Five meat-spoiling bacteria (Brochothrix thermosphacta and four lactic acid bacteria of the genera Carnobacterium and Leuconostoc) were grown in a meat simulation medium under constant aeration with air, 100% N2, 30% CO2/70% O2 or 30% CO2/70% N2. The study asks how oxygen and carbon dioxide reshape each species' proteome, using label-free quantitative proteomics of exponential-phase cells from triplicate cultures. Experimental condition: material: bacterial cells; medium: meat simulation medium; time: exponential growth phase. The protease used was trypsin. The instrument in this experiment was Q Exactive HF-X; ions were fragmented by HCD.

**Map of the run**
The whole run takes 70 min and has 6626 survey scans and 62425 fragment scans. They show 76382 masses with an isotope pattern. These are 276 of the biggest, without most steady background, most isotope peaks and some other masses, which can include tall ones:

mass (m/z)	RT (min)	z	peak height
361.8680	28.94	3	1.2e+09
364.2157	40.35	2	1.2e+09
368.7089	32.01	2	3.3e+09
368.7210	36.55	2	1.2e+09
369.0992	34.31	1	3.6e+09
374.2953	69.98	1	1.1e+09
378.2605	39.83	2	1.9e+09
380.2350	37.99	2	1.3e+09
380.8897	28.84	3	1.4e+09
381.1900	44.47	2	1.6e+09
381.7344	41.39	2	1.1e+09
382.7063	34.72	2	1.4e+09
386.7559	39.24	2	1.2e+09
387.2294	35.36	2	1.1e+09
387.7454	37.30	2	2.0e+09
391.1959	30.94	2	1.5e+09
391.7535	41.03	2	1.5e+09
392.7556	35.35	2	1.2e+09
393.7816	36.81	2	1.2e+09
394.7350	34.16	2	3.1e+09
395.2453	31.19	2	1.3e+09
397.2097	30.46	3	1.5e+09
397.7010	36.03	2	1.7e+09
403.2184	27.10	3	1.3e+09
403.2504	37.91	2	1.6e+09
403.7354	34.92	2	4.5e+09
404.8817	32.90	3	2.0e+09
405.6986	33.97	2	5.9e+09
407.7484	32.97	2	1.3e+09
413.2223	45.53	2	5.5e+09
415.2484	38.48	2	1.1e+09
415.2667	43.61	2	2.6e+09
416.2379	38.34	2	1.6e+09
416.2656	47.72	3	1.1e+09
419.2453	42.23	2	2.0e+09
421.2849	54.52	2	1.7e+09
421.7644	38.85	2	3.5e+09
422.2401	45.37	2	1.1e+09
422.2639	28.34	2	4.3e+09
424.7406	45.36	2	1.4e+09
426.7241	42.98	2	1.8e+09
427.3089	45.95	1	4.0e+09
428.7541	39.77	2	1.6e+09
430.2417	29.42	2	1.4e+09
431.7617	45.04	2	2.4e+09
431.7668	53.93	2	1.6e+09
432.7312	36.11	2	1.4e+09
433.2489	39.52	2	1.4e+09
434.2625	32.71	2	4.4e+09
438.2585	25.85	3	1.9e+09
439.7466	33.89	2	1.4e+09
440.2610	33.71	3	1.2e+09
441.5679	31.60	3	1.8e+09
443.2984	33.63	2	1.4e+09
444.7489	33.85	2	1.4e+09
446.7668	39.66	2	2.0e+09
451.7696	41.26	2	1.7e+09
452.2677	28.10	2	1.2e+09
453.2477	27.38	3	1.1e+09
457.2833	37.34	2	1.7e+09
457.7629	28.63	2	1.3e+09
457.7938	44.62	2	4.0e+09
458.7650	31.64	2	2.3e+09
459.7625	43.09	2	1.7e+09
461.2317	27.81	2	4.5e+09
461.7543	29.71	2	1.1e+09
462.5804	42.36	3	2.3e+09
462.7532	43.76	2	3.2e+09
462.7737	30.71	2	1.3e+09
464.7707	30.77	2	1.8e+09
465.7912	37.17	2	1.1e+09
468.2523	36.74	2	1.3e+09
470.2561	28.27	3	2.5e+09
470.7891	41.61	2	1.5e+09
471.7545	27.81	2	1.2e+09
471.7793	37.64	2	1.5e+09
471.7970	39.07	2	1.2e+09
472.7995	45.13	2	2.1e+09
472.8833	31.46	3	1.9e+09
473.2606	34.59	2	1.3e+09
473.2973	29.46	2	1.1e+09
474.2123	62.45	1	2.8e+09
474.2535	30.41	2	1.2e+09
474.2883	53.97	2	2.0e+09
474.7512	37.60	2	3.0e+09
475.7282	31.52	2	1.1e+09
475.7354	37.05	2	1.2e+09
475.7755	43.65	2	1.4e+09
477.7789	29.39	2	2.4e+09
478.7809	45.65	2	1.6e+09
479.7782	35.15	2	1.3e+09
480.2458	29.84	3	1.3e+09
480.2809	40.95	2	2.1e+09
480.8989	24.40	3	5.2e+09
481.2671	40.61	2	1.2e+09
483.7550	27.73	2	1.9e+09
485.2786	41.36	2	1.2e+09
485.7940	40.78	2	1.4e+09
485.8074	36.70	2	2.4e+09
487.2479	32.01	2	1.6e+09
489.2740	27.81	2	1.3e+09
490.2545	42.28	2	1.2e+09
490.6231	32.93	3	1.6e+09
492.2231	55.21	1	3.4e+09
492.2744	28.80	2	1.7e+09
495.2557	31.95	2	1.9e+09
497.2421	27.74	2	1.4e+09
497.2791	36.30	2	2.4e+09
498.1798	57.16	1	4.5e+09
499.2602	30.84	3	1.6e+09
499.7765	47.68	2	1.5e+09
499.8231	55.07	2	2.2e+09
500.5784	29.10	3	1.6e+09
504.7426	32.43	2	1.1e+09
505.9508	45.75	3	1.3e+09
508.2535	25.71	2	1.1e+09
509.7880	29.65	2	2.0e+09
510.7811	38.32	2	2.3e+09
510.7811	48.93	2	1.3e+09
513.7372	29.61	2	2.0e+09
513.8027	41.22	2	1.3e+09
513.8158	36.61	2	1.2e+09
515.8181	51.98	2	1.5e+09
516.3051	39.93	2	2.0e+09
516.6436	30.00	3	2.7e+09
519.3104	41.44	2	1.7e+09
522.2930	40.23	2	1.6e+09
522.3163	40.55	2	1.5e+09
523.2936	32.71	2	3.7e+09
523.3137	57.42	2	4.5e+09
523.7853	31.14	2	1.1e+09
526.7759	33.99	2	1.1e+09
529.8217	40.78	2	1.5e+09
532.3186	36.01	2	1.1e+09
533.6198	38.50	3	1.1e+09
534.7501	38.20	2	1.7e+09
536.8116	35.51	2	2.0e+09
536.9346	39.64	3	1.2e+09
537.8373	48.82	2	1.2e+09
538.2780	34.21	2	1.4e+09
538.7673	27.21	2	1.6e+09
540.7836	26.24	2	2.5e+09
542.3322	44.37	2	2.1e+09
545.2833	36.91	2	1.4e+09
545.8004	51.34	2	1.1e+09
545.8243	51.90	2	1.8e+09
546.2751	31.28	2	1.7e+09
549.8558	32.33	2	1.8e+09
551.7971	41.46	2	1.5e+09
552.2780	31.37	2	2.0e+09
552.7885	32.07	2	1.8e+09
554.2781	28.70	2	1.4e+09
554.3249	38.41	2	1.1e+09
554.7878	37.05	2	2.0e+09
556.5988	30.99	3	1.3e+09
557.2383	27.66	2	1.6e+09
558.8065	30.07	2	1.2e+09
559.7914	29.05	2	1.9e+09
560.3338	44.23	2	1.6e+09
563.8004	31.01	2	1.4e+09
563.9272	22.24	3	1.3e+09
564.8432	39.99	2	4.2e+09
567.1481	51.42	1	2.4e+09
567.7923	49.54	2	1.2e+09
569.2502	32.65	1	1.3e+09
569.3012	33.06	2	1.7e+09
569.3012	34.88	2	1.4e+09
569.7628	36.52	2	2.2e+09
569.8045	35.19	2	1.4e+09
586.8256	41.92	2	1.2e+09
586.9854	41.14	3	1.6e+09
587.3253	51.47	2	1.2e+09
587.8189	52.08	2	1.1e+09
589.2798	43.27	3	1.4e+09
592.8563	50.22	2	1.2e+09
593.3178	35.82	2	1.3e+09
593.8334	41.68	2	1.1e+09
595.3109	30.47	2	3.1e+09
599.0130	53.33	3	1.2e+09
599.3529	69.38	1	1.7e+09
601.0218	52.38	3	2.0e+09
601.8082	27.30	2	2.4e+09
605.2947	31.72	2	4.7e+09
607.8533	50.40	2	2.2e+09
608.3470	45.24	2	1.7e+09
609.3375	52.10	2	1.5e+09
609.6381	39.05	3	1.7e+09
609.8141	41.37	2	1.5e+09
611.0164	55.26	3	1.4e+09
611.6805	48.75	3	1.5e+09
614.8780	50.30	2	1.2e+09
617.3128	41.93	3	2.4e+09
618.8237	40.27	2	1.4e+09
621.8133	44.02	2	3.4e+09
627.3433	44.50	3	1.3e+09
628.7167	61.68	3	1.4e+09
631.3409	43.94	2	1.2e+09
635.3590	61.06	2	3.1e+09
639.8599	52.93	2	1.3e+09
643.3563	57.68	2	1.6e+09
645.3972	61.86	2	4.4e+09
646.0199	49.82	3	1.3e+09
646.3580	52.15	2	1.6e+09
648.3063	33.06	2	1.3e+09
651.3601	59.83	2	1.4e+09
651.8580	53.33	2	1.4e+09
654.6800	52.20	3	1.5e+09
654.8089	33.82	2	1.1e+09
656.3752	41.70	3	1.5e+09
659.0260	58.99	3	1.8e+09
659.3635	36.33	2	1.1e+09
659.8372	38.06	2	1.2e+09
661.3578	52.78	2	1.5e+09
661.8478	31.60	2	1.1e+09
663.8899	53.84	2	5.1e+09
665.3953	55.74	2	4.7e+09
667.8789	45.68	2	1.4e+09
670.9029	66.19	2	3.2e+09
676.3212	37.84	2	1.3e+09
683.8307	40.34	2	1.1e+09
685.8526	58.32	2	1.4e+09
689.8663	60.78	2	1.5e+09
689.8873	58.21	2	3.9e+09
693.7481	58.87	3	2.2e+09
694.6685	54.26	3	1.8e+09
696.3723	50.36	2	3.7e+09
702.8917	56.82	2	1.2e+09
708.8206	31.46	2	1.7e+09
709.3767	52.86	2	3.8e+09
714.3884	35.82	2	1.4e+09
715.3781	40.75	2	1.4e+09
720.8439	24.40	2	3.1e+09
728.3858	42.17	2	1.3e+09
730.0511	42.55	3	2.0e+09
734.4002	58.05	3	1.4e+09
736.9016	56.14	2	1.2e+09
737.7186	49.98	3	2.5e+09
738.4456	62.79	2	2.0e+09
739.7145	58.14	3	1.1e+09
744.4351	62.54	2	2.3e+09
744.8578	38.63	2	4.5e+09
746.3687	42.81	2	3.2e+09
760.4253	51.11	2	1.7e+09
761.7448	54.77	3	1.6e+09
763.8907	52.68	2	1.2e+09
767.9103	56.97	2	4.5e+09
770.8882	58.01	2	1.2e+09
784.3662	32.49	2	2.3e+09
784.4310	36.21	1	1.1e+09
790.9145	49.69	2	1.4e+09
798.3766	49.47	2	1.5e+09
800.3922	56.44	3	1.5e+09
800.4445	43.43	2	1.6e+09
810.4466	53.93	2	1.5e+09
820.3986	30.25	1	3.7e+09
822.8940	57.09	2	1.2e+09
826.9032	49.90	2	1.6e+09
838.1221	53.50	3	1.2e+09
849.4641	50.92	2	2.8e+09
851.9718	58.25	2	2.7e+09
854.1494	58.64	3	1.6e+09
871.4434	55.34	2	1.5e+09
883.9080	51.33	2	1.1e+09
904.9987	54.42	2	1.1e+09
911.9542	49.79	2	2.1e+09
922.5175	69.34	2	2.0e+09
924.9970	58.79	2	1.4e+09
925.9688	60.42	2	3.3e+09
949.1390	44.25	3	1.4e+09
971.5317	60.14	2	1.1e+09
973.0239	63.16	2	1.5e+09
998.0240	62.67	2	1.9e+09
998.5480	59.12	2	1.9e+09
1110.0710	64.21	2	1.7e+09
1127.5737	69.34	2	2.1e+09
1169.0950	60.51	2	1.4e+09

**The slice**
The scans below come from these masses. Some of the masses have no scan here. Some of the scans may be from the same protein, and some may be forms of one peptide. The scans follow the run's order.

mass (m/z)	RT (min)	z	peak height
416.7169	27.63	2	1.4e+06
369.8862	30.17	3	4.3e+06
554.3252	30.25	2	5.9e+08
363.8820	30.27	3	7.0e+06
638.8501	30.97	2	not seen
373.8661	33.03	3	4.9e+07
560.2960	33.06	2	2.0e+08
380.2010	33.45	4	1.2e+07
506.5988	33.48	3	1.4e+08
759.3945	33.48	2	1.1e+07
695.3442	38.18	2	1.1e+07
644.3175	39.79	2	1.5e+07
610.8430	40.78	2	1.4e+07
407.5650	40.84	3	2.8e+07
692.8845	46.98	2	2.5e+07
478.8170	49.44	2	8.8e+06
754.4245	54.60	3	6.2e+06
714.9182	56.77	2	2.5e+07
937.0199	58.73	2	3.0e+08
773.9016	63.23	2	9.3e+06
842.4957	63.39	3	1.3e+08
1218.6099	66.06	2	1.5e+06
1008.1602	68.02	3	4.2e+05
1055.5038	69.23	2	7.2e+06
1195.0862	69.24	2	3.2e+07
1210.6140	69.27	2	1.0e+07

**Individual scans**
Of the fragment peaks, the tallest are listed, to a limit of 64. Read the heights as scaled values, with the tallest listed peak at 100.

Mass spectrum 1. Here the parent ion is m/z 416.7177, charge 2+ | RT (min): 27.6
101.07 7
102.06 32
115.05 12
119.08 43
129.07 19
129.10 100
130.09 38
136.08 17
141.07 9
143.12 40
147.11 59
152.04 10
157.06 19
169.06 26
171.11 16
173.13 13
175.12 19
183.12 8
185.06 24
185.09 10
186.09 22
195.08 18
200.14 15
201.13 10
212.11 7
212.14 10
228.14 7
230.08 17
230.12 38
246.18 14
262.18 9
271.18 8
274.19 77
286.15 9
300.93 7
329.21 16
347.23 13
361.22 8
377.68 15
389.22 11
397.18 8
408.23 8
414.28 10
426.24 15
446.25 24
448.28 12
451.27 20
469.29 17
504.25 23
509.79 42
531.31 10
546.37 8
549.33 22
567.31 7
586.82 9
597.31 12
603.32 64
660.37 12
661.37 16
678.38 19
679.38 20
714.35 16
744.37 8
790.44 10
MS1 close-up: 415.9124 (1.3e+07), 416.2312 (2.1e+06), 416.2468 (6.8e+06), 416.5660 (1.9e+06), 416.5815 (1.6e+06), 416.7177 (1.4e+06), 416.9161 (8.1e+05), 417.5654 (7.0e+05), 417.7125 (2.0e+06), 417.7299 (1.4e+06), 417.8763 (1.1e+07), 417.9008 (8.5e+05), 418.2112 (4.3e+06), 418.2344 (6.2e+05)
Call: TQVDDVR
Confidence: confident, 99%
Other possibilities: none close
Fragment matches: y1 at 175.12, y2 at 274.19, y3 at 389.22, y4 at 504.25, y5 at 603.32, b2 at 230.12, y6-NH3 at 714.35, b2-H2O at 212.11, immonium Q at 101.07

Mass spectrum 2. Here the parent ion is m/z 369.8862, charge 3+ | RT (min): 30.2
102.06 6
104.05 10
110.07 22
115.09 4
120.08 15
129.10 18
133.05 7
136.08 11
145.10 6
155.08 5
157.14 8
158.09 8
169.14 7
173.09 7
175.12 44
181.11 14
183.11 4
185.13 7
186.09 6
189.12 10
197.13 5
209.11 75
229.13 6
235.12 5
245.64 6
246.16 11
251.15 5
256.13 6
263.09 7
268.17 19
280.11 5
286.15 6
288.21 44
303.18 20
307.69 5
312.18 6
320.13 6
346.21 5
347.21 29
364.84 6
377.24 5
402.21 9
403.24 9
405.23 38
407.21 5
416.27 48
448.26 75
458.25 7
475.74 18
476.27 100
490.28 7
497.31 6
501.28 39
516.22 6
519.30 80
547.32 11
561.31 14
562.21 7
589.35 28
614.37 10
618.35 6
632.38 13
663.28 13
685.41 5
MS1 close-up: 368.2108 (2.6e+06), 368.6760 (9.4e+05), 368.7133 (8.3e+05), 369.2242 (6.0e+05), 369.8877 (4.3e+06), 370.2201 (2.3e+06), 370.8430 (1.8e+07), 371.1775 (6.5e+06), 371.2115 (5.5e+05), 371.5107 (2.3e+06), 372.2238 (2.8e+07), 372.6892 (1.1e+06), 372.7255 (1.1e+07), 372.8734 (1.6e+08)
Call: HAPVALATTAR
Confidence: confident, 99%
Other possibilities: none close
Fragment matches: y1 at 175.12, y2 at 246.16, y3 at 347.21, y4 at 448.26, y5 at 519.30, y6 at 632.38, y8+++ at 268.17, b2 at 209.11, b4 at 405.23, b5 at 476.27, b6 at 589.35, y1-NH3 at 158.09, y2-NH3 at 229.13, y5-H2O at 501.28, y5-H2O++ at 251.15, y6-H2O at 614.37, y6-H2O++ at 307.69, y7-H2O at 685.41, a2 at 181.11, a4 at 377.24, int. AT-CO at 145.10, int. AT-H2O at 155.08, int. AL-CO at 157.14, int. PV-CO at 169.14, int. AT at 173.09, int. AL at 185.13, int. PV at 197.13, immonium H at 110.07

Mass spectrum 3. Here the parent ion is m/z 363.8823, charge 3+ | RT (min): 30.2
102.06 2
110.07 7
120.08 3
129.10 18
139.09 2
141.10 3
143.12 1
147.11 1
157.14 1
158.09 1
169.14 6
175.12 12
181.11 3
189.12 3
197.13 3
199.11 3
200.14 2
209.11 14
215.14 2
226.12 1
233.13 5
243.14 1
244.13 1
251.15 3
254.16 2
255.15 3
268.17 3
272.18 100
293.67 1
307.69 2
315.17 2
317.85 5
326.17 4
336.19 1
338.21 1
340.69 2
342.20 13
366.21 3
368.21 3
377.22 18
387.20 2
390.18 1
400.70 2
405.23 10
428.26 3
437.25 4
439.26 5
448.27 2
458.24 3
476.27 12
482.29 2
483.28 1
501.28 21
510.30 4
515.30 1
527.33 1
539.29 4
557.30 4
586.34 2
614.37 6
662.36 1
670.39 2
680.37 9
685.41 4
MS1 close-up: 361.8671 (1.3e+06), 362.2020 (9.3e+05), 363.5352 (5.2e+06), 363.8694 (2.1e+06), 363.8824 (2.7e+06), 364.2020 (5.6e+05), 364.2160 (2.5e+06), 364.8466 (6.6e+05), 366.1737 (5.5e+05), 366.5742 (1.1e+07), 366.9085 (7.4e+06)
Call: HAPVALATT(-18.01)AR
Confidence: tentative, 45%
Other possibilities: HAPVALAT(-18.01)TAR (tentative, 40%)
Fragment matches, taking the likeliest candidate: y1 at 175.12, y5 at 501.28, y5++ at 251.15, y6 at 614.37, y6++ at 307.69, y7 at 685.41, b2 at 209.11, b4 at 405.23, b5 at 476.27, y1-NH3 at 158.09, y5-H2O at 483.28, a2 at 181.11, a5 at 448.27, int. APV at 268.17, immonium H at 110.07

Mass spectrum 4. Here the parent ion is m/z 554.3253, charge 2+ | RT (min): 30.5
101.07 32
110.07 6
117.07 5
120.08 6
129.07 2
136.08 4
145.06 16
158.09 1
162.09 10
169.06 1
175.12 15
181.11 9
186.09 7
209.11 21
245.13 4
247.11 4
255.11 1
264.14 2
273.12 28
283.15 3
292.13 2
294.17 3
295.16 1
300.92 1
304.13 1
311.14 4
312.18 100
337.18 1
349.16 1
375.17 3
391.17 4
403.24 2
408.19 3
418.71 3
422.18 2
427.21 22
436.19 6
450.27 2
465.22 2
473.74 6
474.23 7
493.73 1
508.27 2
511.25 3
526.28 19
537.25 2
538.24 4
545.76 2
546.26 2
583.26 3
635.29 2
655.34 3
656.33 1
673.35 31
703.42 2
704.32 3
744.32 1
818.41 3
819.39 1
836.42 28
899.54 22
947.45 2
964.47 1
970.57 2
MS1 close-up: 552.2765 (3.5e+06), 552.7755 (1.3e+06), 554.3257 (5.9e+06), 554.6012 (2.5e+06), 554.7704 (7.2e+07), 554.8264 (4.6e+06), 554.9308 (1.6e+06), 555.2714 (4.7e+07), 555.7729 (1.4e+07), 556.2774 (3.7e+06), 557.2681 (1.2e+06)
Call: HAPVALATTAR
Confidence: fairly confident, 90%
Other possibilities: none close
Fragment matches: y1 at 175.12, y7 at 703.42, y9 at 899.54, y9++ at 450.27, y10 at 970.57, b2 at 209.11, y1-NH3 at 158.09, a2 at 181.11, immonium H at 110.07

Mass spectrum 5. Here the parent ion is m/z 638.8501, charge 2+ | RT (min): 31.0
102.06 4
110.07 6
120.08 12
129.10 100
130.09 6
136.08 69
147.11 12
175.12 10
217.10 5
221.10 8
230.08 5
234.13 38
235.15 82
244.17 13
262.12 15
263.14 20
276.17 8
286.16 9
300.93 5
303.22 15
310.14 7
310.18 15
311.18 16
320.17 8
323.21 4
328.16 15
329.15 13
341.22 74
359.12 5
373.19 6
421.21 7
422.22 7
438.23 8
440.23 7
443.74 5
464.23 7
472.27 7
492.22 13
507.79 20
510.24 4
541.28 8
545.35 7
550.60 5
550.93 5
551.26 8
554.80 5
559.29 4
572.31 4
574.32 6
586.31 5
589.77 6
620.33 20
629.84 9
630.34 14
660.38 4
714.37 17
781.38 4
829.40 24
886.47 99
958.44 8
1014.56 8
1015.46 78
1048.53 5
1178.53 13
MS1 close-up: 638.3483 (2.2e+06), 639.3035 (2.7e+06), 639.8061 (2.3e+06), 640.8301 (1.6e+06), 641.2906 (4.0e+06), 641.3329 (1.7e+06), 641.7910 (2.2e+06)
Call: NFKPEDIEKR at M+1
Confidence: confident, 99%
Other possibilities: none close
Fragment matches: y1 at 175.12, y2 at 303.22, y4 at 545.35, y5 at 660.38, y7 at 886.47, y7++ at 443.74, y8 at 1014.56, y8++ at 507.79, b2 at 262.12, b3-NH3 at 373.19, a2 at 234.13, precursor-NH3++ at 629.84, immonium E at 102.06, immonium F at 120.08, precursor-NH3++ isotope at 630.34

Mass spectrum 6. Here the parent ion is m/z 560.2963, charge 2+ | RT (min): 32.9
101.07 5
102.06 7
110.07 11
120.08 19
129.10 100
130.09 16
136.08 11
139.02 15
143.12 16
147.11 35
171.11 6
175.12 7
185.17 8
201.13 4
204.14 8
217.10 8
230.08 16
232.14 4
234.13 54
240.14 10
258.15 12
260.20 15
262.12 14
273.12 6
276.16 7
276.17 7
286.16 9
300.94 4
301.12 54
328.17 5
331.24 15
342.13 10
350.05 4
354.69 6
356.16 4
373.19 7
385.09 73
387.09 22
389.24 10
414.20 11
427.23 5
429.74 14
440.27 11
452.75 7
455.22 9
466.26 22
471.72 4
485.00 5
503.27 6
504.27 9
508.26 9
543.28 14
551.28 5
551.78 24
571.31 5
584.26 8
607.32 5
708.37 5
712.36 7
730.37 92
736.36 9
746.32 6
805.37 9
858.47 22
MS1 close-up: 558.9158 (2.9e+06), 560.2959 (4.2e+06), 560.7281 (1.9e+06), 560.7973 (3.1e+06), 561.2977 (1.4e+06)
Call: NFKPEDIEK
Confidence: confident, 99%
Other possibilities: none close
Fragment matches: y1 at 147.11, y2 at 276.16, y3 at 389.24, y4 at 504.27, y6 at 730.37, y7 at 858.47, y7++ at 429.74, y8++ at 503.27, b2 at 262.12, y1-H2O at 129.10, y1-NH3 at 130.09, y2-H2O at 258.15, y6-H2O at 712.36, b3-NH3 at 373.19, b7-NH3++ at 414.20, a2 at 234.13, precursor-NH3++ at 551.78, int. PED at 342.13, int. PEDI at 455.22, int. PEDIE at 584.26, immonium E at 102.06, immonium F at 120.08

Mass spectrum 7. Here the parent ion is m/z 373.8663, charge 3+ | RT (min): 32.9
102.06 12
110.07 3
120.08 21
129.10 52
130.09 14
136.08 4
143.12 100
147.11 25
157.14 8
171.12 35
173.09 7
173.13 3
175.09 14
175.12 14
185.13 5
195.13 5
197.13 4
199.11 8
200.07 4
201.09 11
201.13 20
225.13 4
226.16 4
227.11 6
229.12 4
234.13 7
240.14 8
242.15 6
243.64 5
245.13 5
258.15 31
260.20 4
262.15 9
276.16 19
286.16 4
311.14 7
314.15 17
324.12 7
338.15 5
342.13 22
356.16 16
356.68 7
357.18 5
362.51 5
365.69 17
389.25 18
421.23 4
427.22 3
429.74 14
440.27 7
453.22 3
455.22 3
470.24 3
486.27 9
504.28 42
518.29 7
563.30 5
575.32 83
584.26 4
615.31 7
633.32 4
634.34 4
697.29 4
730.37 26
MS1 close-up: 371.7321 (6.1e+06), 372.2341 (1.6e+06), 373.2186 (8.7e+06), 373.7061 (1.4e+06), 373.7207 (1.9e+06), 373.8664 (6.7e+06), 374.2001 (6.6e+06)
Same neutral mass as scan 6, in a different charge state and at about the same time. Recurring here: scan 6's y1, y2, y3, y6 and y7++.
Call: NFKPEDIEK
Confidence: confident, 99%
Other possibilities: none close
Fragment matches: y1 at 147.11, y2 at 276.16, y3 at 389.25, y3++ at 195.13, y5 at 633.32, y6 at 730.37, y6++ at 365.69, y7++ at 429.74, y1-H2O at 129.10, y1-NH3 at 130.09, y2-H2O at 258.15, y5-H2O at 615.31, y6-H2O++ at 356.68, y6-NH3++ at 357.18, y7-NH3++ at 421.23, a2 at 234.13, int. PED-H2O at 324.12, int. PED at 342.13, int. PEDI at 455.22, int. PEDIE at 584.26, immonium E at 102.06, immonium F at 120.08

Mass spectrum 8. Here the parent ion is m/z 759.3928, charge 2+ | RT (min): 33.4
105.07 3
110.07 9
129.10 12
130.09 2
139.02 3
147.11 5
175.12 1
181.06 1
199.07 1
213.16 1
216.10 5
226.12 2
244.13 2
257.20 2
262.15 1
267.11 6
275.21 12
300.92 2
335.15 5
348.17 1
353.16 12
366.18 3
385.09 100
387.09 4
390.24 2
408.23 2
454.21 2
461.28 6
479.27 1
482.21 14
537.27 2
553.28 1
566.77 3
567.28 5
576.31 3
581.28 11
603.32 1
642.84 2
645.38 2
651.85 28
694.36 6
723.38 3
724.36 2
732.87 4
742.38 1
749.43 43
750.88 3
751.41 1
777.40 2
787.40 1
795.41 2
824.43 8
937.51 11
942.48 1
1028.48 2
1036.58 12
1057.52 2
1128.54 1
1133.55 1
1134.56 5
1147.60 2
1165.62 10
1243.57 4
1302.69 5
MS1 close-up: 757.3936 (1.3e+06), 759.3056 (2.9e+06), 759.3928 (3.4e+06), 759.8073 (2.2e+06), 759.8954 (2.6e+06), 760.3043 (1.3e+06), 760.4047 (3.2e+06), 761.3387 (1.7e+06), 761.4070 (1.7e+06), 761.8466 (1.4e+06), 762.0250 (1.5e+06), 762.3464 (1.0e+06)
Call: SQHEVLTFDADKK
Confidence: confident, 99%
Other possibilities: none close
Fragment matches: y1 at 147.11, y2 at 275.21, y3 at 390.24, y4 at 461.28, y5 at 576.31, y6 at 723.38, y7 at 824.43, y8 at 937.51, y9 at 1036.58, y10 at 1165.62, y11 at 1302.69, y11++ at 651.85, b2 at 216.10, b3 at 353.16, b4 at 482.21, b5 at 581.28, b6 at 694.36, b7 at 795.41, b8 at 942.48, b10 at 1128.54, b11 at 1243.57, y1-H2O at 129.10, y1-NH3 at 130.09, y2-H2O at 257.20, y10-H2O at 1147.60, y11-H2O++ at 642.84, b2-NH3 at 199.07, b3-H2O at 335.15, b7-H2O at 777.40, a4 at 454.21, a5 at 553.28, precursor-NH3++ at 750.88, int. VL at 213.16, int. DK at 244.13, int. HE at 267.11, int. HEV-H2O at 348.17, int. HEV at 366.18, int. HEVL at 479.27, immonium H at 110.07

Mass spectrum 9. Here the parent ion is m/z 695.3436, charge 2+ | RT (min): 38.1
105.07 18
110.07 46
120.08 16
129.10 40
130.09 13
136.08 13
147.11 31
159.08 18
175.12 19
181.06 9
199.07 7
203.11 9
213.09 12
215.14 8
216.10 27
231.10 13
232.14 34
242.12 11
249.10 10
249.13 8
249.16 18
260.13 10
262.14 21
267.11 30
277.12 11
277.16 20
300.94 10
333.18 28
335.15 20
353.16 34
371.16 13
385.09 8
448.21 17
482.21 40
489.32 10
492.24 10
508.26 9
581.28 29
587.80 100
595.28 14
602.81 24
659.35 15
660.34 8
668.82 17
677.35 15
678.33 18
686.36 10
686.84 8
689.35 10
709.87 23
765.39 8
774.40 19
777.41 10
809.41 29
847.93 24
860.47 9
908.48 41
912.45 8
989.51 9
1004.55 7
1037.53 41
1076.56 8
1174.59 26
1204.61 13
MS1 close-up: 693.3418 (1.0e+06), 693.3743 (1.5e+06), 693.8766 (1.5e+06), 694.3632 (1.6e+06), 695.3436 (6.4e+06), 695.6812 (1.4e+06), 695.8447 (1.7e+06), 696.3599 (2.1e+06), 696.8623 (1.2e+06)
Against scan 8, the neutral mass is about 128.10 Da lighter. Recurring here: scan 8's b2, b3, b4, b5 and y1. Moved by the same mass: that scan's y3 to 262.14 (y2 here), y4 to 333.18 (y3 here), y5 to 448.21 (y4 here), y6 to 595.28 (y5 here), y8 to 809.41 (y7 here).
Call: SQHEVLTFDADK
Confidence: confident, 99%
Other possibilities: none close
Fragment matches: y1 at 147.11, y2 at 262.14, y3 at 333.18, y4 at 448.21, y5 at 595.28, y7 at 809.41, y8 at 908.48, y9 at 1037.53, y10 at 1174.59, y10++ at 587.80, b2 at 216.10, b3 at 353.16, b4 at 482.21, b5 at 581.28, y1-H2O at 129.10, y1-NH3 at 130.09, b2-NH3 at 199.07, b3-H2O at 335.15, b7-H2O at 777.41, int. LT at 215.14, int. HE-H2O at 249.10, int. TF at 249.13, int. HE at 267.11, immonium H at 110.07, immonium F at 120.08
Likely interfering peptide: TGTEFETLSQEQQDKVSR, 3+, precursor 695.01. Ions: b2 at 159.08, y1 at 175.12, b3 at 260.13, y4 at 489.32, y7 at 860.47, y8 at 989.51, y10 at 1204.61

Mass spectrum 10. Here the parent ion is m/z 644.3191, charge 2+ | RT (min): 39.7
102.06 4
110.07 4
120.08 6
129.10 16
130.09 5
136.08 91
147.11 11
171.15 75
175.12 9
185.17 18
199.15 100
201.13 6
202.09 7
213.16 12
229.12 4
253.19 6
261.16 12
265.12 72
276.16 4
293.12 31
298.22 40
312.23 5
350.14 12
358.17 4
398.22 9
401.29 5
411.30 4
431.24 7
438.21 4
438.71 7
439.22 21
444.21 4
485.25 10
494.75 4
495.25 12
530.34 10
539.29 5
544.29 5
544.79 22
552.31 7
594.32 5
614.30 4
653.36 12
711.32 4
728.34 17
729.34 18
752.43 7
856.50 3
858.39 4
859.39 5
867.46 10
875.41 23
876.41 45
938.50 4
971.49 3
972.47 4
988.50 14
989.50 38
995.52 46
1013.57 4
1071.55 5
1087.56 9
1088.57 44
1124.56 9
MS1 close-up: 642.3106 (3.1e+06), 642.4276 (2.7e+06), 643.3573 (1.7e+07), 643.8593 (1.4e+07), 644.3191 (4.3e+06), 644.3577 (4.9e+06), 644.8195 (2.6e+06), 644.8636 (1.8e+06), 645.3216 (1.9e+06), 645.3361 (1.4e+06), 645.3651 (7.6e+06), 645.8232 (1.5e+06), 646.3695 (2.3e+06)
Call: YEGADVTIYEK
Confidence: confident, 99%
Other possibilities: none close
Fragment matches: y1 at 147.11, y2 at 276.16, y3 at 439.22, y4 at 552.31, y5 at 653.36, y6 at 752.43, y7 at 867.46, y8 at 938.50, y9 at 995.52, y10 at 1124.56, b2 at 293.12, b3 at 350.14, y1-H2O at 129.10, y1-NH3 at 130.09, a2 at 265.12, immonium E at 102.06, immonium Y at 136.08
Likely interfering peptide: VVVLFNESHNK, 2+, precursor 643.36. Ions: b2 at 199.15, y2 at 261.16, b3 at 298.22, y3 at 398.22, b4 at 411.30, y4 at 485.25, y5 at 614.30, y6 at 728.34, y7 at 875.41, y8 at 988.50, y9 at 1087.56

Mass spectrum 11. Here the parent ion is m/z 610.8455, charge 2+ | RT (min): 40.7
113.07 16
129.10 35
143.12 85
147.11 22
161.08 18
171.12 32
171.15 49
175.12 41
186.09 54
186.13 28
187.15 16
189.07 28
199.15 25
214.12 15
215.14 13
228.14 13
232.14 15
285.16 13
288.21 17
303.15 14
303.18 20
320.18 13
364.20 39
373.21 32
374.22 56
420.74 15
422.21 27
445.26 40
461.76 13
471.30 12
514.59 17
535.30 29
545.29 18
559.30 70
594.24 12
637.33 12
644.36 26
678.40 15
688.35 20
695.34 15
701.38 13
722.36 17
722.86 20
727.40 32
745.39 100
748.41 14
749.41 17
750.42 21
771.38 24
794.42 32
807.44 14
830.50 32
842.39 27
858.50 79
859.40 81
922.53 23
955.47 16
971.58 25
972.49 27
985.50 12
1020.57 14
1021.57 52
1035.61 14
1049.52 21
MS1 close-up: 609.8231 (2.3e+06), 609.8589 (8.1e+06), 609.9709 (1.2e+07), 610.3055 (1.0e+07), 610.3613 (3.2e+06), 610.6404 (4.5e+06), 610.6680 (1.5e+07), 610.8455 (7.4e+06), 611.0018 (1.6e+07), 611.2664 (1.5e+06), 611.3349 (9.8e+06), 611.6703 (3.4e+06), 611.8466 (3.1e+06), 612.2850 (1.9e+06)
Call: GQIKVDEYLR
Confidence: fairly confident, 90%
Other possibilities: none close
Fragment matches: y1 at 175.12, y2 at 288.21, y5 at 695.34, y6 at 794.42, y7++ at 461.76, y8 at 1035.61, b2 at 186.09
Likely interfering peptide: YRPQVTILNGENAAAGR, 3+, precursor 610.67. Ions: y2 at 232.14, y3 at 303.18, b2 at 320.18, y4 at 374.22, y5 at 445.26, b4 at 545.29, y6 at 559.30, b5 at 644.36, y7 at 688.35, b7 at 858.50, b8 at 971.58, y10 at 972.49

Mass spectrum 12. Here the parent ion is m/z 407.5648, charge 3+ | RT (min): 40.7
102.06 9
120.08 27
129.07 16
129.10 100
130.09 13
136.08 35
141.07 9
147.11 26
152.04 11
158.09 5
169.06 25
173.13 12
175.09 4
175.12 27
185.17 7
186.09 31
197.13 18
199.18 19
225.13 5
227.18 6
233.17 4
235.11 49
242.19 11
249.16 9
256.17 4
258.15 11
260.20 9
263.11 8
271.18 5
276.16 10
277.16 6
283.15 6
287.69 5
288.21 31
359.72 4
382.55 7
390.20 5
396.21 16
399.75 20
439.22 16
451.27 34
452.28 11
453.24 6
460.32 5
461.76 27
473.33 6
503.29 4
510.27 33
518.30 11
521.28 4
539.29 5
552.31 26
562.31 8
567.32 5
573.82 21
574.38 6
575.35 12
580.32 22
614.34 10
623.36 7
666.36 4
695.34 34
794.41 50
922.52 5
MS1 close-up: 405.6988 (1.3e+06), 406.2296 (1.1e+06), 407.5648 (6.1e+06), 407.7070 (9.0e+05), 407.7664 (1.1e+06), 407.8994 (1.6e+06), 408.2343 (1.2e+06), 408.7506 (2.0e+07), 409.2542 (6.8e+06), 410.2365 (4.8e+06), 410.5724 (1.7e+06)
The same neutral mass as scan 11, at another charge and at about the same time. Recurring here: that scan's b2, y1, y2, y5, y6 and y7++.
Call: GQIKVDEYLR
Confidence: confident, 99%
Other possibilities: none close
Fragment matches: y1 at 175.12, y2 at 288.21, y3 at 451.27, y4 at 580.32, y5 at 695.34, y6 at 794.41, y7 at 922.52, y7++ at 461.76, y8++ at 518.30, b2 at 186.09, y4-H2O at 562.31, y7-NH3++ at 453.24, y9-NH3++ at 573.82, b2-NH3 at 169.06, b6-H2O at 623.36, a2 at 158.09, a3 at 271.18, immonium E at 102.06, immonium Y at 136.08

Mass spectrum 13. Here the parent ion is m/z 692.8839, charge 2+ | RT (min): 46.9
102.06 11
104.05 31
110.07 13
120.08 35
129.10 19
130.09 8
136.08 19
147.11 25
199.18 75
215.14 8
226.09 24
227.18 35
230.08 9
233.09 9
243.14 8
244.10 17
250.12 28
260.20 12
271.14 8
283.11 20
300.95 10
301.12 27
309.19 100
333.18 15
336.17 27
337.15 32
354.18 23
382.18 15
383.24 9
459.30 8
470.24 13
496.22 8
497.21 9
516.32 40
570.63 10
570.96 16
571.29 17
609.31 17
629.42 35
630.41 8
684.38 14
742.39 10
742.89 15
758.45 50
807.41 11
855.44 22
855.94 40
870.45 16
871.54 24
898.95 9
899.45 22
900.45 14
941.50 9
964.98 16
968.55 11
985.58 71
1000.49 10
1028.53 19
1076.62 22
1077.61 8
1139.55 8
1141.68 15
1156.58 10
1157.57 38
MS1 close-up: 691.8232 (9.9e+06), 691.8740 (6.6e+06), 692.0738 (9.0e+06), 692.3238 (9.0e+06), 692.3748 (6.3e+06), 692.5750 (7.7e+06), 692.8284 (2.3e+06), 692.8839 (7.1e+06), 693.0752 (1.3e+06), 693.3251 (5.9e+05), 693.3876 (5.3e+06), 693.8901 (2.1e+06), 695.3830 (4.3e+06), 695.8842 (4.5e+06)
Call: ENGVNLELGAQIK
Confidence: confident, 99%
Other possibilities: none close
Fragment matches: y1 at 147.11, y2 at 260.20, y4 at 459.30, y5 at 516.32, y7 at 758.45, y8 at 871.54, y9 at 985.58, y11 at 1141.68, b2 at 244.10, b3 at 301.12, y1-H2O at 129.10, y1-NH3 at 130.09, y9-NH3 at 968.55, b2-H2O at 226.09, b3-H2O at 283.11, b4-H2O at 382.18, b5-H2O at 496.22, b5-NH3 at 497.21, b6-H2O at 609.31, a1 at 102.06, precursor-NH3++ at 684.38, int. NGV at 271.14

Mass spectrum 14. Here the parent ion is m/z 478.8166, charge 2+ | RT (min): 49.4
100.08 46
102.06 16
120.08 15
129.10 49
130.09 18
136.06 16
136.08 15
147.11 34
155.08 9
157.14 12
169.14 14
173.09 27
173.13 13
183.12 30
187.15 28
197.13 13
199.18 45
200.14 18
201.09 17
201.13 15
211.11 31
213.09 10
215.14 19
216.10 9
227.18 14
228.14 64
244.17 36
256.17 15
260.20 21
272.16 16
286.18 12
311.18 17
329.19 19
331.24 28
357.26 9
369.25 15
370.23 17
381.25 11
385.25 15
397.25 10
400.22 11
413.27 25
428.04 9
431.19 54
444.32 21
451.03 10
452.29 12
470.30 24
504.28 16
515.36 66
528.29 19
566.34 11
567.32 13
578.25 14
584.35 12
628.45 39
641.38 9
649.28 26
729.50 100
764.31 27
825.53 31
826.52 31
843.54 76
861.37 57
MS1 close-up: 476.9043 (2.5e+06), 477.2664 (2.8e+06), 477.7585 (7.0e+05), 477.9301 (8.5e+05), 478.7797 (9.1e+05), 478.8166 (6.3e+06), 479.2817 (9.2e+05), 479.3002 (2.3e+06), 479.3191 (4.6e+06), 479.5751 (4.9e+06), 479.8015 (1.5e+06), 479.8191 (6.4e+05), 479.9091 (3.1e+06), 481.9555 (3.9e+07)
Call: INTLALAIK
Confidence: confident, 99%
Other possibilities: none close
Fragment matches: y1 at 147.11, y2 at 260.20, y3 at 331.24, y4 at 444.32, y5 at 515.36, y6 at 628.45, y7 at 729.50, y8 at 843.54, b2 at 228.14, b3 at 329.19, y1-H2O at 129.10, y1-NH3 at 130.09, y8-H2O at 825.53, y8-NH3 at 826.52, y8-H2O++ at 413.27, b2-NH3 at 211.11, b3-H2O at 311.18, a2 at 200.14, precursor-NH3++ at 470.30, int. TL-CO at 187.15, int. TL-H2O at 197.13, int. TL at 215.14, int. NT at 216.10, int. ALA at 256.17, int. TLA at 286.18, int. LALA at 369.25, int. NTLA at 400.22

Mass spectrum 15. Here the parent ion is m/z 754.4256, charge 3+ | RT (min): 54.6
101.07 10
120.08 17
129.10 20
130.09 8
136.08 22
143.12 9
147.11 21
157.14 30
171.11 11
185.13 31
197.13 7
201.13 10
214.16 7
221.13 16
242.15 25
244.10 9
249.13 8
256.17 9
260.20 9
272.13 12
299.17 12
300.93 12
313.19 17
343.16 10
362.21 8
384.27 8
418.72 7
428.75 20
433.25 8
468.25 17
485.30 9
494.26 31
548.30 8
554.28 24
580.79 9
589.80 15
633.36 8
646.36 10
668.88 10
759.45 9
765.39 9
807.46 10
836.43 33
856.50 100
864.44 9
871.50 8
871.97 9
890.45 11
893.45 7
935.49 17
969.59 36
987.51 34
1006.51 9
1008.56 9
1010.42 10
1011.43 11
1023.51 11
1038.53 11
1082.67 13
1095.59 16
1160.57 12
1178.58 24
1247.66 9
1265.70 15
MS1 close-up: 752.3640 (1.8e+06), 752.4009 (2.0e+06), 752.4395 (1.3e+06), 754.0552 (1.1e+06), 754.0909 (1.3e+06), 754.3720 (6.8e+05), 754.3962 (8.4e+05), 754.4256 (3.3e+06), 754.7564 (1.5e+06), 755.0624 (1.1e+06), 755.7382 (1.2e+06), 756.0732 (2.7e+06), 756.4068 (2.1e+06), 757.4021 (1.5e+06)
Call: TSAKDVYAVGDAILPLNVASQK at M+1
Confidence: confident, 99%
Other possibilities: none close
Fragment matches: y1 at 147.11, y3 at 362.21, y4 at 433.25, y6 at 646.36, y7 at 759.45, y8 at 856.50, y8++ at 428.75, y9 at 969.59, y9++ at 485.30, y10 at 1082.67, b7 at 765.39, b8 at 836.43, b8++ at 418.72, b9 at 935.49, b9++ at 468.25, b11++ at 554.28, b12 at 1178.58, b12++ at 589.80, y1-H2O at 129.10, y1-NH3 at 130.09, b12-H2O at 1160.57, b12-H2O++ at 580.79, int. AV-CO at 143.12, int. AI-CO at 157.14, int. AV at 171.11, int. AI at 185.13, int. GDA at 244.10, int. VGD at 272.13, int. AVGD at 343.16, immonium Q at 101.07, immonium Y at 136.08

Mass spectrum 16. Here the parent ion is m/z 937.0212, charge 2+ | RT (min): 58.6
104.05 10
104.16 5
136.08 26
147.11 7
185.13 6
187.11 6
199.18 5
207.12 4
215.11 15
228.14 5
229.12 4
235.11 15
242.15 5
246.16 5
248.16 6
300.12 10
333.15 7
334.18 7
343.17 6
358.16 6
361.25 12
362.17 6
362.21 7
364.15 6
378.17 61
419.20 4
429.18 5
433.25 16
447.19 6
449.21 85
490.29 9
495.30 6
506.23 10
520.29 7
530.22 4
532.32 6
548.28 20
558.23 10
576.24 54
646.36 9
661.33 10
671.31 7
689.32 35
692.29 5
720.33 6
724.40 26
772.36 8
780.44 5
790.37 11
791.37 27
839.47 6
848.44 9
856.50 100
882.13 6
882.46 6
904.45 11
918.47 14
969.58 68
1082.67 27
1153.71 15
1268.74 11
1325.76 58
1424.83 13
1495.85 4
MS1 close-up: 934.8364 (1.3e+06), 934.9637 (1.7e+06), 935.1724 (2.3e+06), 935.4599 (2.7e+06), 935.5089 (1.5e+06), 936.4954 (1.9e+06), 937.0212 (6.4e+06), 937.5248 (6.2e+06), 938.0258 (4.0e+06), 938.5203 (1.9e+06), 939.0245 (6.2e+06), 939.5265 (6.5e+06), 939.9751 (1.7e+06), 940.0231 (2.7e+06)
Call: DVYAVGDAILPLNVASQK
Confidence: confident, 99%
Other possibilities: none close
Fragment matches: y1 at 147.11, y3 at 362.21, y4 at 433.25, y5 at 532.32, y6 at 646.36, y8 at 856.50, y9 at 969.58, y10 at 1082.67, y11 at 1153.71, y12 at 1268.74, y13 at 1325.76, y14 at 1424.83, b2 at 215.11, b3 at 378.17, b4 at 449.21, b5 at 548.28, b7 at 720.33, b8 at 791.37, b9 at 904.45, y8-NH3 at 839.47, a2 at 187.11, a5 at 520.29, int. AI at 185.13, int. YA-CO at 207.12, int. LN at 228.14, int. YA at 235.11, int. VYA at 334.18, int. AVGD at 343.17, int. PLNVA at 495.30, immonium Y at 136.08

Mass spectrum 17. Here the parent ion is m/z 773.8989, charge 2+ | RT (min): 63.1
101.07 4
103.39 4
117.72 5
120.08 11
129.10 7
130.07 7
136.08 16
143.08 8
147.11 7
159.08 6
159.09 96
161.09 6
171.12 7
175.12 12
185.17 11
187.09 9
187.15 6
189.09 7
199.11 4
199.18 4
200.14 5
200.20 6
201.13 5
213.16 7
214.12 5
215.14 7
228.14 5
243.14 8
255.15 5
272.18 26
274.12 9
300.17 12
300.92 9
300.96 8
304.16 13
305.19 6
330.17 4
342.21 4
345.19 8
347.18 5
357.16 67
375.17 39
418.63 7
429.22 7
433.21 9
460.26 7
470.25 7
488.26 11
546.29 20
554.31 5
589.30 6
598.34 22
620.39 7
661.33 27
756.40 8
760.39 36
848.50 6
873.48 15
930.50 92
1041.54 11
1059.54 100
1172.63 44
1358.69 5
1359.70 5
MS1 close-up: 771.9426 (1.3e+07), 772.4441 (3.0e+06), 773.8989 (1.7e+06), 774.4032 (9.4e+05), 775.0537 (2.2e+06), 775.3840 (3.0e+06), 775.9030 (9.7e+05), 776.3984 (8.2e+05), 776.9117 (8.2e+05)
Call: TSWLEGLVDLEER
Confidence: confident, 99%
Other possibilities: none close
Fragment matches: y1 at 175.12, y2 at 304.16, y3 at 433.21, y4 at 546.29, y5 at 661.33, y6 at 760.39, y7 at 873.48, y8 at 930.50, y9 at 1059.54, y10 at 1172.63, b2 at 189.09, b3 at 375.17, b4 at 488.26, y9-H2O at 1041.54, b3-H2O at 357.16, b4-H2O at 470.25, a2 at 161.09, a4 at 460.26, int. GL at 171.12, int. LV-CO at 185.17, int. LV at 213.16, int. LE-CO at 215.14, int. LE at 243.14, int. WL-CO at 272.18, int. SW at 274.12, int. WL at 300.17, int. WLE at 429.22, immonium W at 159.09

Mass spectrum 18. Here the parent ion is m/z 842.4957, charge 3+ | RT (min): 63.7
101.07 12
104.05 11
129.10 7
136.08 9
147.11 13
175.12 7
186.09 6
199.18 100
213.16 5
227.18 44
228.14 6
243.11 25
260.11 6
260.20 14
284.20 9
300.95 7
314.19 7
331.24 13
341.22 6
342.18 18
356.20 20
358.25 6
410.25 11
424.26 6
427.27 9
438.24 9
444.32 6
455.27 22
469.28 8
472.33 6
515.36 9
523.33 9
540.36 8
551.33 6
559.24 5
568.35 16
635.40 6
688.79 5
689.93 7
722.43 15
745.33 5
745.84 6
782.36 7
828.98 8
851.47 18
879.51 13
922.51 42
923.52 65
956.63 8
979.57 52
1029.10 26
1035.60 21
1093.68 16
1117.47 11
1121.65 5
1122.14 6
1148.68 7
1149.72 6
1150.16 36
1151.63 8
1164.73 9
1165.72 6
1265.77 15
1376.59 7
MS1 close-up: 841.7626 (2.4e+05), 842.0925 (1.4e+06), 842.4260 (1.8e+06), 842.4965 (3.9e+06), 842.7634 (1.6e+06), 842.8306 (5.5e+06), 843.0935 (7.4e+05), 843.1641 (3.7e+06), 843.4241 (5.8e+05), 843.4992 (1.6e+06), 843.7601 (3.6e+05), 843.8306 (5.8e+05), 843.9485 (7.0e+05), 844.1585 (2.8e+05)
Relative to scan 14, the neutral mass is about 1568.85 Da heavier. Shared peaks include scan 14's y1, y2, y3, y4 and y5.
Call: ILGGQVLSTYDITAHINTLALAIK
Confidence: confident, 99%
Other possibilities: none close
Fragment matches: y1 at 147.11, y2 at 260.20, y3 at 331.24, y4 at 444.32, y5 at 515.36, y9 at 956.63, y10 at 1093.68, y11 at 1164.73, y12 at 1265.77, y13++ at 689.93, y15++ at 828.98, y16++ at 879.51, y18++ at 979.57, y19++ at 1029.10, y21++ at 1121.65, y22++ at 1150.16, b2 at 227.18, b3 at 284.20, b4 at 341.22, b5 at 469.28, b6 at 568.35, y1-H2O at 129.10, b6-NH3 at 551.33, a2 at 199.18, a6 at 540.36, int. GQ at 186.09, int. VL at 213.16, int. QV at 228.14, int. GGQ at 243.11, int. GGQV at 342.18, int. LGGQ at 356.20, immonium Q at 101.07, immonium Y at 136.08

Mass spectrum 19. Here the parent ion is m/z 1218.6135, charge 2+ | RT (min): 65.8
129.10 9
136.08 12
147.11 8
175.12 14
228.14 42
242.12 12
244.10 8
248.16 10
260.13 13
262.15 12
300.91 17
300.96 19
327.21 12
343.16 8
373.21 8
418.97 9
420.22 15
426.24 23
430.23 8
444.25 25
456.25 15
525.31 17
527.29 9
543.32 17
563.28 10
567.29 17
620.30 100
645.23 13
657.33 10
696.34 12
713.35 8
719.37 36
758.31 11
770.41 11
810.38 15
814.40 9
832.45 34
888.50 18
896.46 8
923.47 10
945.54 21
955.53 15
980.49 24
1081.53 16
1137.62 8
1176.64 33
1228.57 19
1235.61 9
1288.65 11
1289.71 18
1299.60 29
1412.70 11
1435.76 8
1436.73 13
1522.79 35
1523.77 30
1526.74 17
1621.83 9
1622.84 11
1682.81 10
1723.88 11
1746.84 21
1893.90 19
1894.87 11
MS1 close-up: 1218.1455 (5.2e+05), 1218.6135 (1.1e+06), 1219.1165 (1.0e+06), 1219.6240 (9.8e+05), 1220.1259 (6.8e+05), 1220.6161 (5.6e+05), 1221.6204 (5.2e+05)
Call: TSALAVFGYNLAM(+15.99)TGLNEFSASR
Confidence: confident, 99%
Other possibilities: none close
Fragment matches: y1 at 175.12, y2 at 262.15, y4 at 420.22, y5 at 567.29, y6 at 696.34, y7 at 810.38, y8 at 923.47, y9 at 980.49, y10 at 1081.53, y11 at 1228.57, y12 at 1299.60, y13 at 1412.70, y14 at 1526.74, y16 at 1746.84, y17 at 1893.90, b3 at 260.13, b4 at 373.21, b5 at 444.25, b6 at 543.32, b11 at 1137.62, y12-CH4SO at 1235.61, b3-H2O at 242.12, b5-H2O at 426.24, b6-H2O at 525.31, b17-NH3 at 1723.88, immonium Y at 136.08

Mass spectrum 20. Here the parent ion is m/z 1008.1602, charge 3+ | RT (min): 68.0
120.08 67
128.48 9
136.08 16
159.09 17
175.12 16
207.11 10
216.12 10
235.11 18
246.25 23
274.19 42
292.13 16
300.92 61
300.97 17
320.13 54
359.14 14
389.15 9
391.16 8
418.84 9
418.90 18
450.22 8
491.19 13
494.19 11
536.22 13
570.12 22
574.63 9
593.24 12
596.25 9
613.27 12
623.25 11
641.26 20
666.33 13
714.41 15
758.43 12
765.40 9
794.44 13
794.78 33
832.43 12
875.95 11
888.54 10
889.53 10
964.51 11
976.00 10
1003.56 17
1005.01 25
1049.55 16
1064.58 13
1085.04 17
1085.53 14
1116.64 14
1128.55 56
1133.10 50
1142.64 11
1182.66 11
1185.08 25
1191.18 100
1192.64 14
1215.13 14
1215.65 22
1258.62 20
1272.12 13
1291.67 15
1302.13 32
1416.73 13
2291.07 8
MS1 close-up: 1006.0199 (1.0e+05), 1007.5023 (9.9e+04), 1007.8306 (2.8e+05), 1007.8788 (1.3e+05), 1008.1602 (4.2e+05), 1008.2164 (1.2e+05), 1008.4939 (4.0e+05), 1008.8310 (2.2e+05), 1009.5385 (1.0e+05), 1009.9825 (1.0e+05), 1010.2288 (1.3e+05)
Call: GDFVSFLSC(+57.02)GMQLYLEDKVTQVDDVR at M+1
Confidence: fairly confident, 90%
Other possibilities: none close
Fragment matches: y1 at 175.12, y2 at 274.19, y7 at 832.43, y12 at 1416.73, y17++ at 1005.01, y18++ at 1085.04, y19++ at 1128.55, y20++ at 1185.08, y21++ at 1258.62, y22++ at 1302.13, b3 at 320.13, b20 at 2291.07, a3 at 292.13, immonium F at 120.08, immonium Y at 136.08

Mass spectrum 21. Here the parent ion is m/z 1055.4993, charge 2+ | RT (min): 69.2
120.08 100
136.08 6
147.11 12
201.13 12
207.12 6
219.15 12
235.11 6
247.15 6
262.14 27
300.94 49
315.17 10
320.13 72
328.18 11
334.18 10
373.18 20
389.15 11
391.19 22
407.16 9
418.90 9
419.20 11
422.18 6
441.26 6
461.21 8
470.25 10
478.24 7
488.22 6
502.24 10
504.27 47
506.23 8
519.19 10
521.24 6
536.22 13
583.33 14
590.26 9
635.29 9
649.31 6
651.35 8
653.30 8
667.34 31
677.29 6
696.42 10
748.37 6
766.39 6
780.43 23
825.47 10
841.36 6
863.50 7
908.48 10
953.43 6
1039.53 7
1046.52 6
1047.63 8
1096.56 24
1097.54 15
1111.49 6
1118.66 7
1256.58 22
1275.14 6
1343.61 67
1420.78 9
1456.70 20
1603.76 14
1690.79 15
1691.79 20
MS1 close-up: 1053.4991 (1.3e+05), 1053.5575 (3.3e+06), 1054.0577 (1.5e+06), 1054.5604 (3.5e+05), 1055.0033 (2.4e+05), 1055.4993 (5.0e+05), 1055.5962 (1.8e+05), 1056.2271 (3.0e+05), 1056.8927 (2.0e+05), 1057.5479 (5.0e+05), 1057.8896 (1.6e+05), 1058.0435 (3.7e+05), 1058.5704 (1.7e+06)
Call: GDFVSFLSC(+57.02)GMQLYLEDK at M+1
Confidence: confident, 99%
Other possibilities: none close
Fragment matches: y1 at 147.11, y2 at 262.14, y4 at 504.27, y5 at 667.34, y6 at 780.43, y7 at 908.48, y8 at 1039.53, y9 at 1096.56, y10 at 1256.58, y11 at 1343.61, y12 at 1456.70, y13 at 1603.76, y14 at 1690.79, b3 at 320.13, b4 at 419.20, b5 at 506.23, b6 at 653.30, b7 at 766.39, y3-H2O at 373.18, b5-H2O at 488.22, b6-H2O at 635.29, b7-H2O at 748.37, a5 at 478.24, int. LS at 201.13, int. SF-CO at 207.12, int. FV-CO at 219.15, int. SF at 235.11, int. FV at 247.15, int. FVS at 334.18, immonium F at 120.08, immonium Y at 136.08, y14 isotope at 1691.79

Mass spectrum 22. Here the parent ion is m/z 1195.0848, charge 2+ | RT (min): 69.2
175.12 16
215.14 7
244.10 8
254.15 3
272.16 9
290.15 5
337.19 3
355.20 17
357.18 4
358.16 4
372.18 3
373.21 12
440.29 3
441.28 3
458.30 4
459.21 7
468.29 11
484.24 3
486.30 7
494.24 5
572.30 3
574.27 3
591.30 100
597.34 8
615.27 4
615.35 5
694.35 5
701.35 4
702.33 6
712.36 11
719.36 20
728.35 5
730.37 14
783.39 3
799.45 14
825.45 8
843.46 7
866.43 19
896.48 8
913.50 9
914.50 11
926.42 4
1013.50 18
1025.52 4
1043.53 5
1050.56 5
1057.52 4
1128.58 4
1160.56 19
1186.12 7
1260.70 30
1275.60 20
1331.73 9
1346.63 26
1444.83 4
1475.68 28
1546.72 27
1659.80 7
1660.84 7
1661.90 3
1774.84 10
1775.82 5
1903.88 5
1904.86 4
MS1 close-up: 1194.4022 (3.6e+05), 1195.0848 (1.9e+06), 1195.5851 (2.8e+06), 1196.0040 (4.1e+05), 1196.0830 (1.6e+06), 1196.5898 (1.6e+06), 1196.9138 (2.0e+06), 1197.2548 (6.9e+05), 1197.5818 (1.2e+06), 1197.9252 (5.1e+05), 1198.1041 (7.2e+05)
Call: TGLTLEDLAEADFFFQPGFDR
Confidence: confident, 99%
Other possibilities: none close
Fragment matches: y1 at 175.12, y2 at 290.15, y4 at 494.24, y5 at 591.30, y6 at 719.36, y7 at 866.43, y8 at 1013.50, y9 at 1160.56, y10 at 1275.60, y11 at 1346.63, y12 at 1475.68, y13 at 1546.72, y14 at 1659.80, y15 at 1774.84, y16 at 1903.88, b3 at 272.16, b4 at 373.21, b5 at 486.30, b6 at 615.35, b7 at 730.37, b8 at 843.46, b9 at 914.50, b10 at 1043.53, y5-NH3 at 574.27, y6-H2O at 701.35, y6-NH3 at 702.33, b3-H2O at 254.15, b4-H2O at 355.20, b5-H2O at 468.29, b6-H2O at 597.34, b7-H2O at 712.36, b8-H2O at 825.45, b9-H2O at 896.48, b10-H2O at 1025.52, a5 at 458.30, int. LT at 215.14, int. LED at 358.16, int. TLED at 459.21

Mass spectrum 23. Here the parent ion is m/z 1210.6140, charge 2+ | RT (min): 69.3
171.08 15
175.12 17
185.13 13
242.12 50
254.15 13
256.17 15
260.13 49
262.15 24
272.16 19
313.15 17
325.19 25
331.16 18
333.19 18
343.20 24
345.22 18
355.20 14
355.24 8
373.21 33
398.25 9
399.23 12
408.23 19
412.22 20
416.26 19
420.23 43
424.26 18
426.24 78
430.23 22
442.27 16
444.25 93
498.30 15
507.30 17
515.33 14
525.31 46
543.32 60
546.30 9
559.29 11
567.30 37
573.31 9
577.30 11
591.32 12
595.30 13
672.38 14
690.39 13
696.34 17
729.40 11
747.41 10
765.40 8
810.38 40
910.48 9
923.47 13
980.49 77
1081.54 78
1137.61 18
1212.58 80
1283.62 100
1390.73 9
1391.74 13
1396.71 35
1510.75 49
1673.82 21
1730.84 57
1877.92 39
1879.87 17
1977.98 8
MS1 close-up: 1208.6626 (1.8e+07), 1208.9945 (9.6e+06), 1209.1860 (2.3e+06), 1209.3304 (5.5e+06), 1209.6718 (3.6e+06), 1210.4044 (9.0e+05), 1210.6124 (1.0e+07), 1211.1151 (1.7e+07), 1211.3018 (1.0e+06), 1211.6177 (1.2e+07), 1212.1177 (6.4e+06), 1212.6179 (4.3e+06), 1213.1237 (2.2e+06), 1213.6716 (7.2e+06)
Compared with scan 19, this peptide measures about 16.00 Da lighter. Recurring here: that scan's y2, y4, y5, y6, y7, y8, y9 and y10. Shifted by that mass: that scan's y11 to 1212.58, y12 to 1283.62, y13 to 1396.71, y14 to 1510.75, y16 to 1730.84.
Call: TSALAVFGYNLAMTGLNEFSASR
Confidence: confident, 99%
Other possibilities: none close
Fragment matches: y1 at 175.12, y2 at 262.15, y3 at 333.19, y4 at 420.23, y5 at 567.30, y6 at 696.34, y7 at 810.38, y8 at 923.47, y9 at 980.49, y10 at 1081.54, y11 at 1212.58, y12 at 1283.62, y13 at 1396.71, y14 at 1510.75, y15 at 1673.82, y16 at 1730.84, y17 at 1877.92, b3 at 260.13, b4 at 373.21, b5 at 444.25, b6 at 543.32, b7 at 690.39, b8 at 747.41, b9 at 910.48, b11 at 1137.61, b2-H2O at 171.08, b3-H2O at 242.12, b4-H2O at 355.20, b5-H2O at 426.24, b6-H2O at 525.31, b7-H2O at 672.38, b8-H2O at 729.40, a4 at 345.22, a5 at 416.26, a6 at 515.33, int. AL at 185.13, int. SAL-H2O at 254.15, int. ALA at 256.17, int. SAL at 272.16, int. SALA at 343.20, int. ALAV at 355.24

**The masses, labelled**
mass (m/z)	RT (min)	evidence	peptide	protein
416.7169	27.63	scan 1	TQVDDVR	FAD-dependent oxidoreductase (A0AAW9K4C9)
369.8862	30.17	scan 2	HAPVALATTAR	FAD-dependent oxidoreductase (A0AAW9K4C9)
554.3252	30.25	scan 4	HAPVALATTAR	FAD-dependent oxidoreductase (A0AAW9K4C9)
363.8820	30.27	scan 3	HAPVALATT(-18.01)AR (site uncertain)	FAD-dependent oxidoreductase (A0AAW9K4C9)
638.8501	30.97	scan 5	NFKPEDIEKR at M+1	FAD-dependent oxidoreductase (A0AAW9K4C9)
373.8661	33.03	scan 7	NFKPEDIEK	FAD-dependent oxidoreductase (A0AAW9K4C9)
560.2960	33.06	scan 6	NFKPEDIEK	FAD-dependent oxidoreductase (A0AAW9K4C9)
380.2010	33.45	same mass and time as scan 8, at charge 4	SQHEVLTFDADKK	FAD-dependent oxidoreductase (A0AAW9K4C9)
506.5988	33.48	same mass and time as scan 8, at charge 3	SQHEVLTFDADKK	FAD-dependent oxidoreductase (A0AAW9K4C9)
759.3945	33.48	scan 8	SQHEVLTFDADKK	FAD-dependent oxidoreductase (A0AAW9K4C9)
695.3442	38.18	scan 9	SQHEVLTFDADK	FAD-dependent oxidoreductase (A0AAW9K4C9)
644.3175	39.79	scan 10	YEGADVTIYEK	FAD-dependent oxidoreductase (A0AAW9K4C9)
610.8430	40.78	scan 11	GQIKVDEYLR	FAD-dependent oxidoreductase (A0AAW9K4C9)
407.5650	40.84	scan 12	GQIKVDEYLR	FAD-dependent oxidoreductase (A0AAW9K4C9)
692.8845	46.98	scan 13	ENGVNLELGAQIK	FAD-dependent oxidoreductase (A0AAW9K4C9)
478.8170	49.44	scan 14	INTLALAIK	FAD-dependent oxidoreductase (A0AAW9K4C9)
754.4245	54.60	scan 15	TSAKDVYAVGDAILPLNVASQK at M+1	FAD-dependent oxidoreductase (A0AAW9K4C9)
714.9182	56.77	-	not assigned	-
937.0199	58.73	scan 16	DVYAVGDAILPLNVASQK	FAD-dependent oxidoreductase (A0AAW9K4C9)
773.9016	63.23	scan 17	TSWLEGLVDLEER	FAD-dependent oxidoreductase (A0AAW9K4C9)
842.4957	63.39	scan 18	ILGGQVLSTYDITAHINTLALAIK	FAD-dependent oxidoreductase (A0AAW9K4C9)
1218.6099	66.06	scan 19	TSALAVFGYNLAM(+15.99)TGLNEFSASR	FAD-dependent oxidoreductase (A0AAW9K4C9)
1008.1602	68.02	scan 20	GDFVSFLSC(+57.02)GMQLYLEDKVTQVDDVR at M+1	FAD-dependent oxidoreductase (A0AAW9K4C9)
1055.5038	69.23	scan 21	GDFVSFLSC(+57.02)GMQLYLEDK at M+1	FAD-dependent oxidoreductase (A0AAW9K4C9)
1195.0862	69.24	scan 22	TGLTLEDLAEADFFFQPGFDR	FAD-dependent oxidoreductase (A0AAW9K4C9)
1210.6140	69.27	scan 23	TSALAVFGYNLAMTGLNEFSASR	FAD-dependent oxidoreductase (A0AAW9K4C9)

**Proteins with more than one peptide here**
- Scans 1, 2, 3, 4, 5, 6, 7, 8, 9, 10, 11, 12, 13, 14, 15, 16, 17, 18, 19, 20, 21, 22 and 23: 18 peptides of FAD-dependent oxidoreductase (RAK27_10280, A0AAW9K4C9). These scans cover residues 23-69, 75-87, 203-215, 248-303, 328-350 and 390-434 of its 452 residues.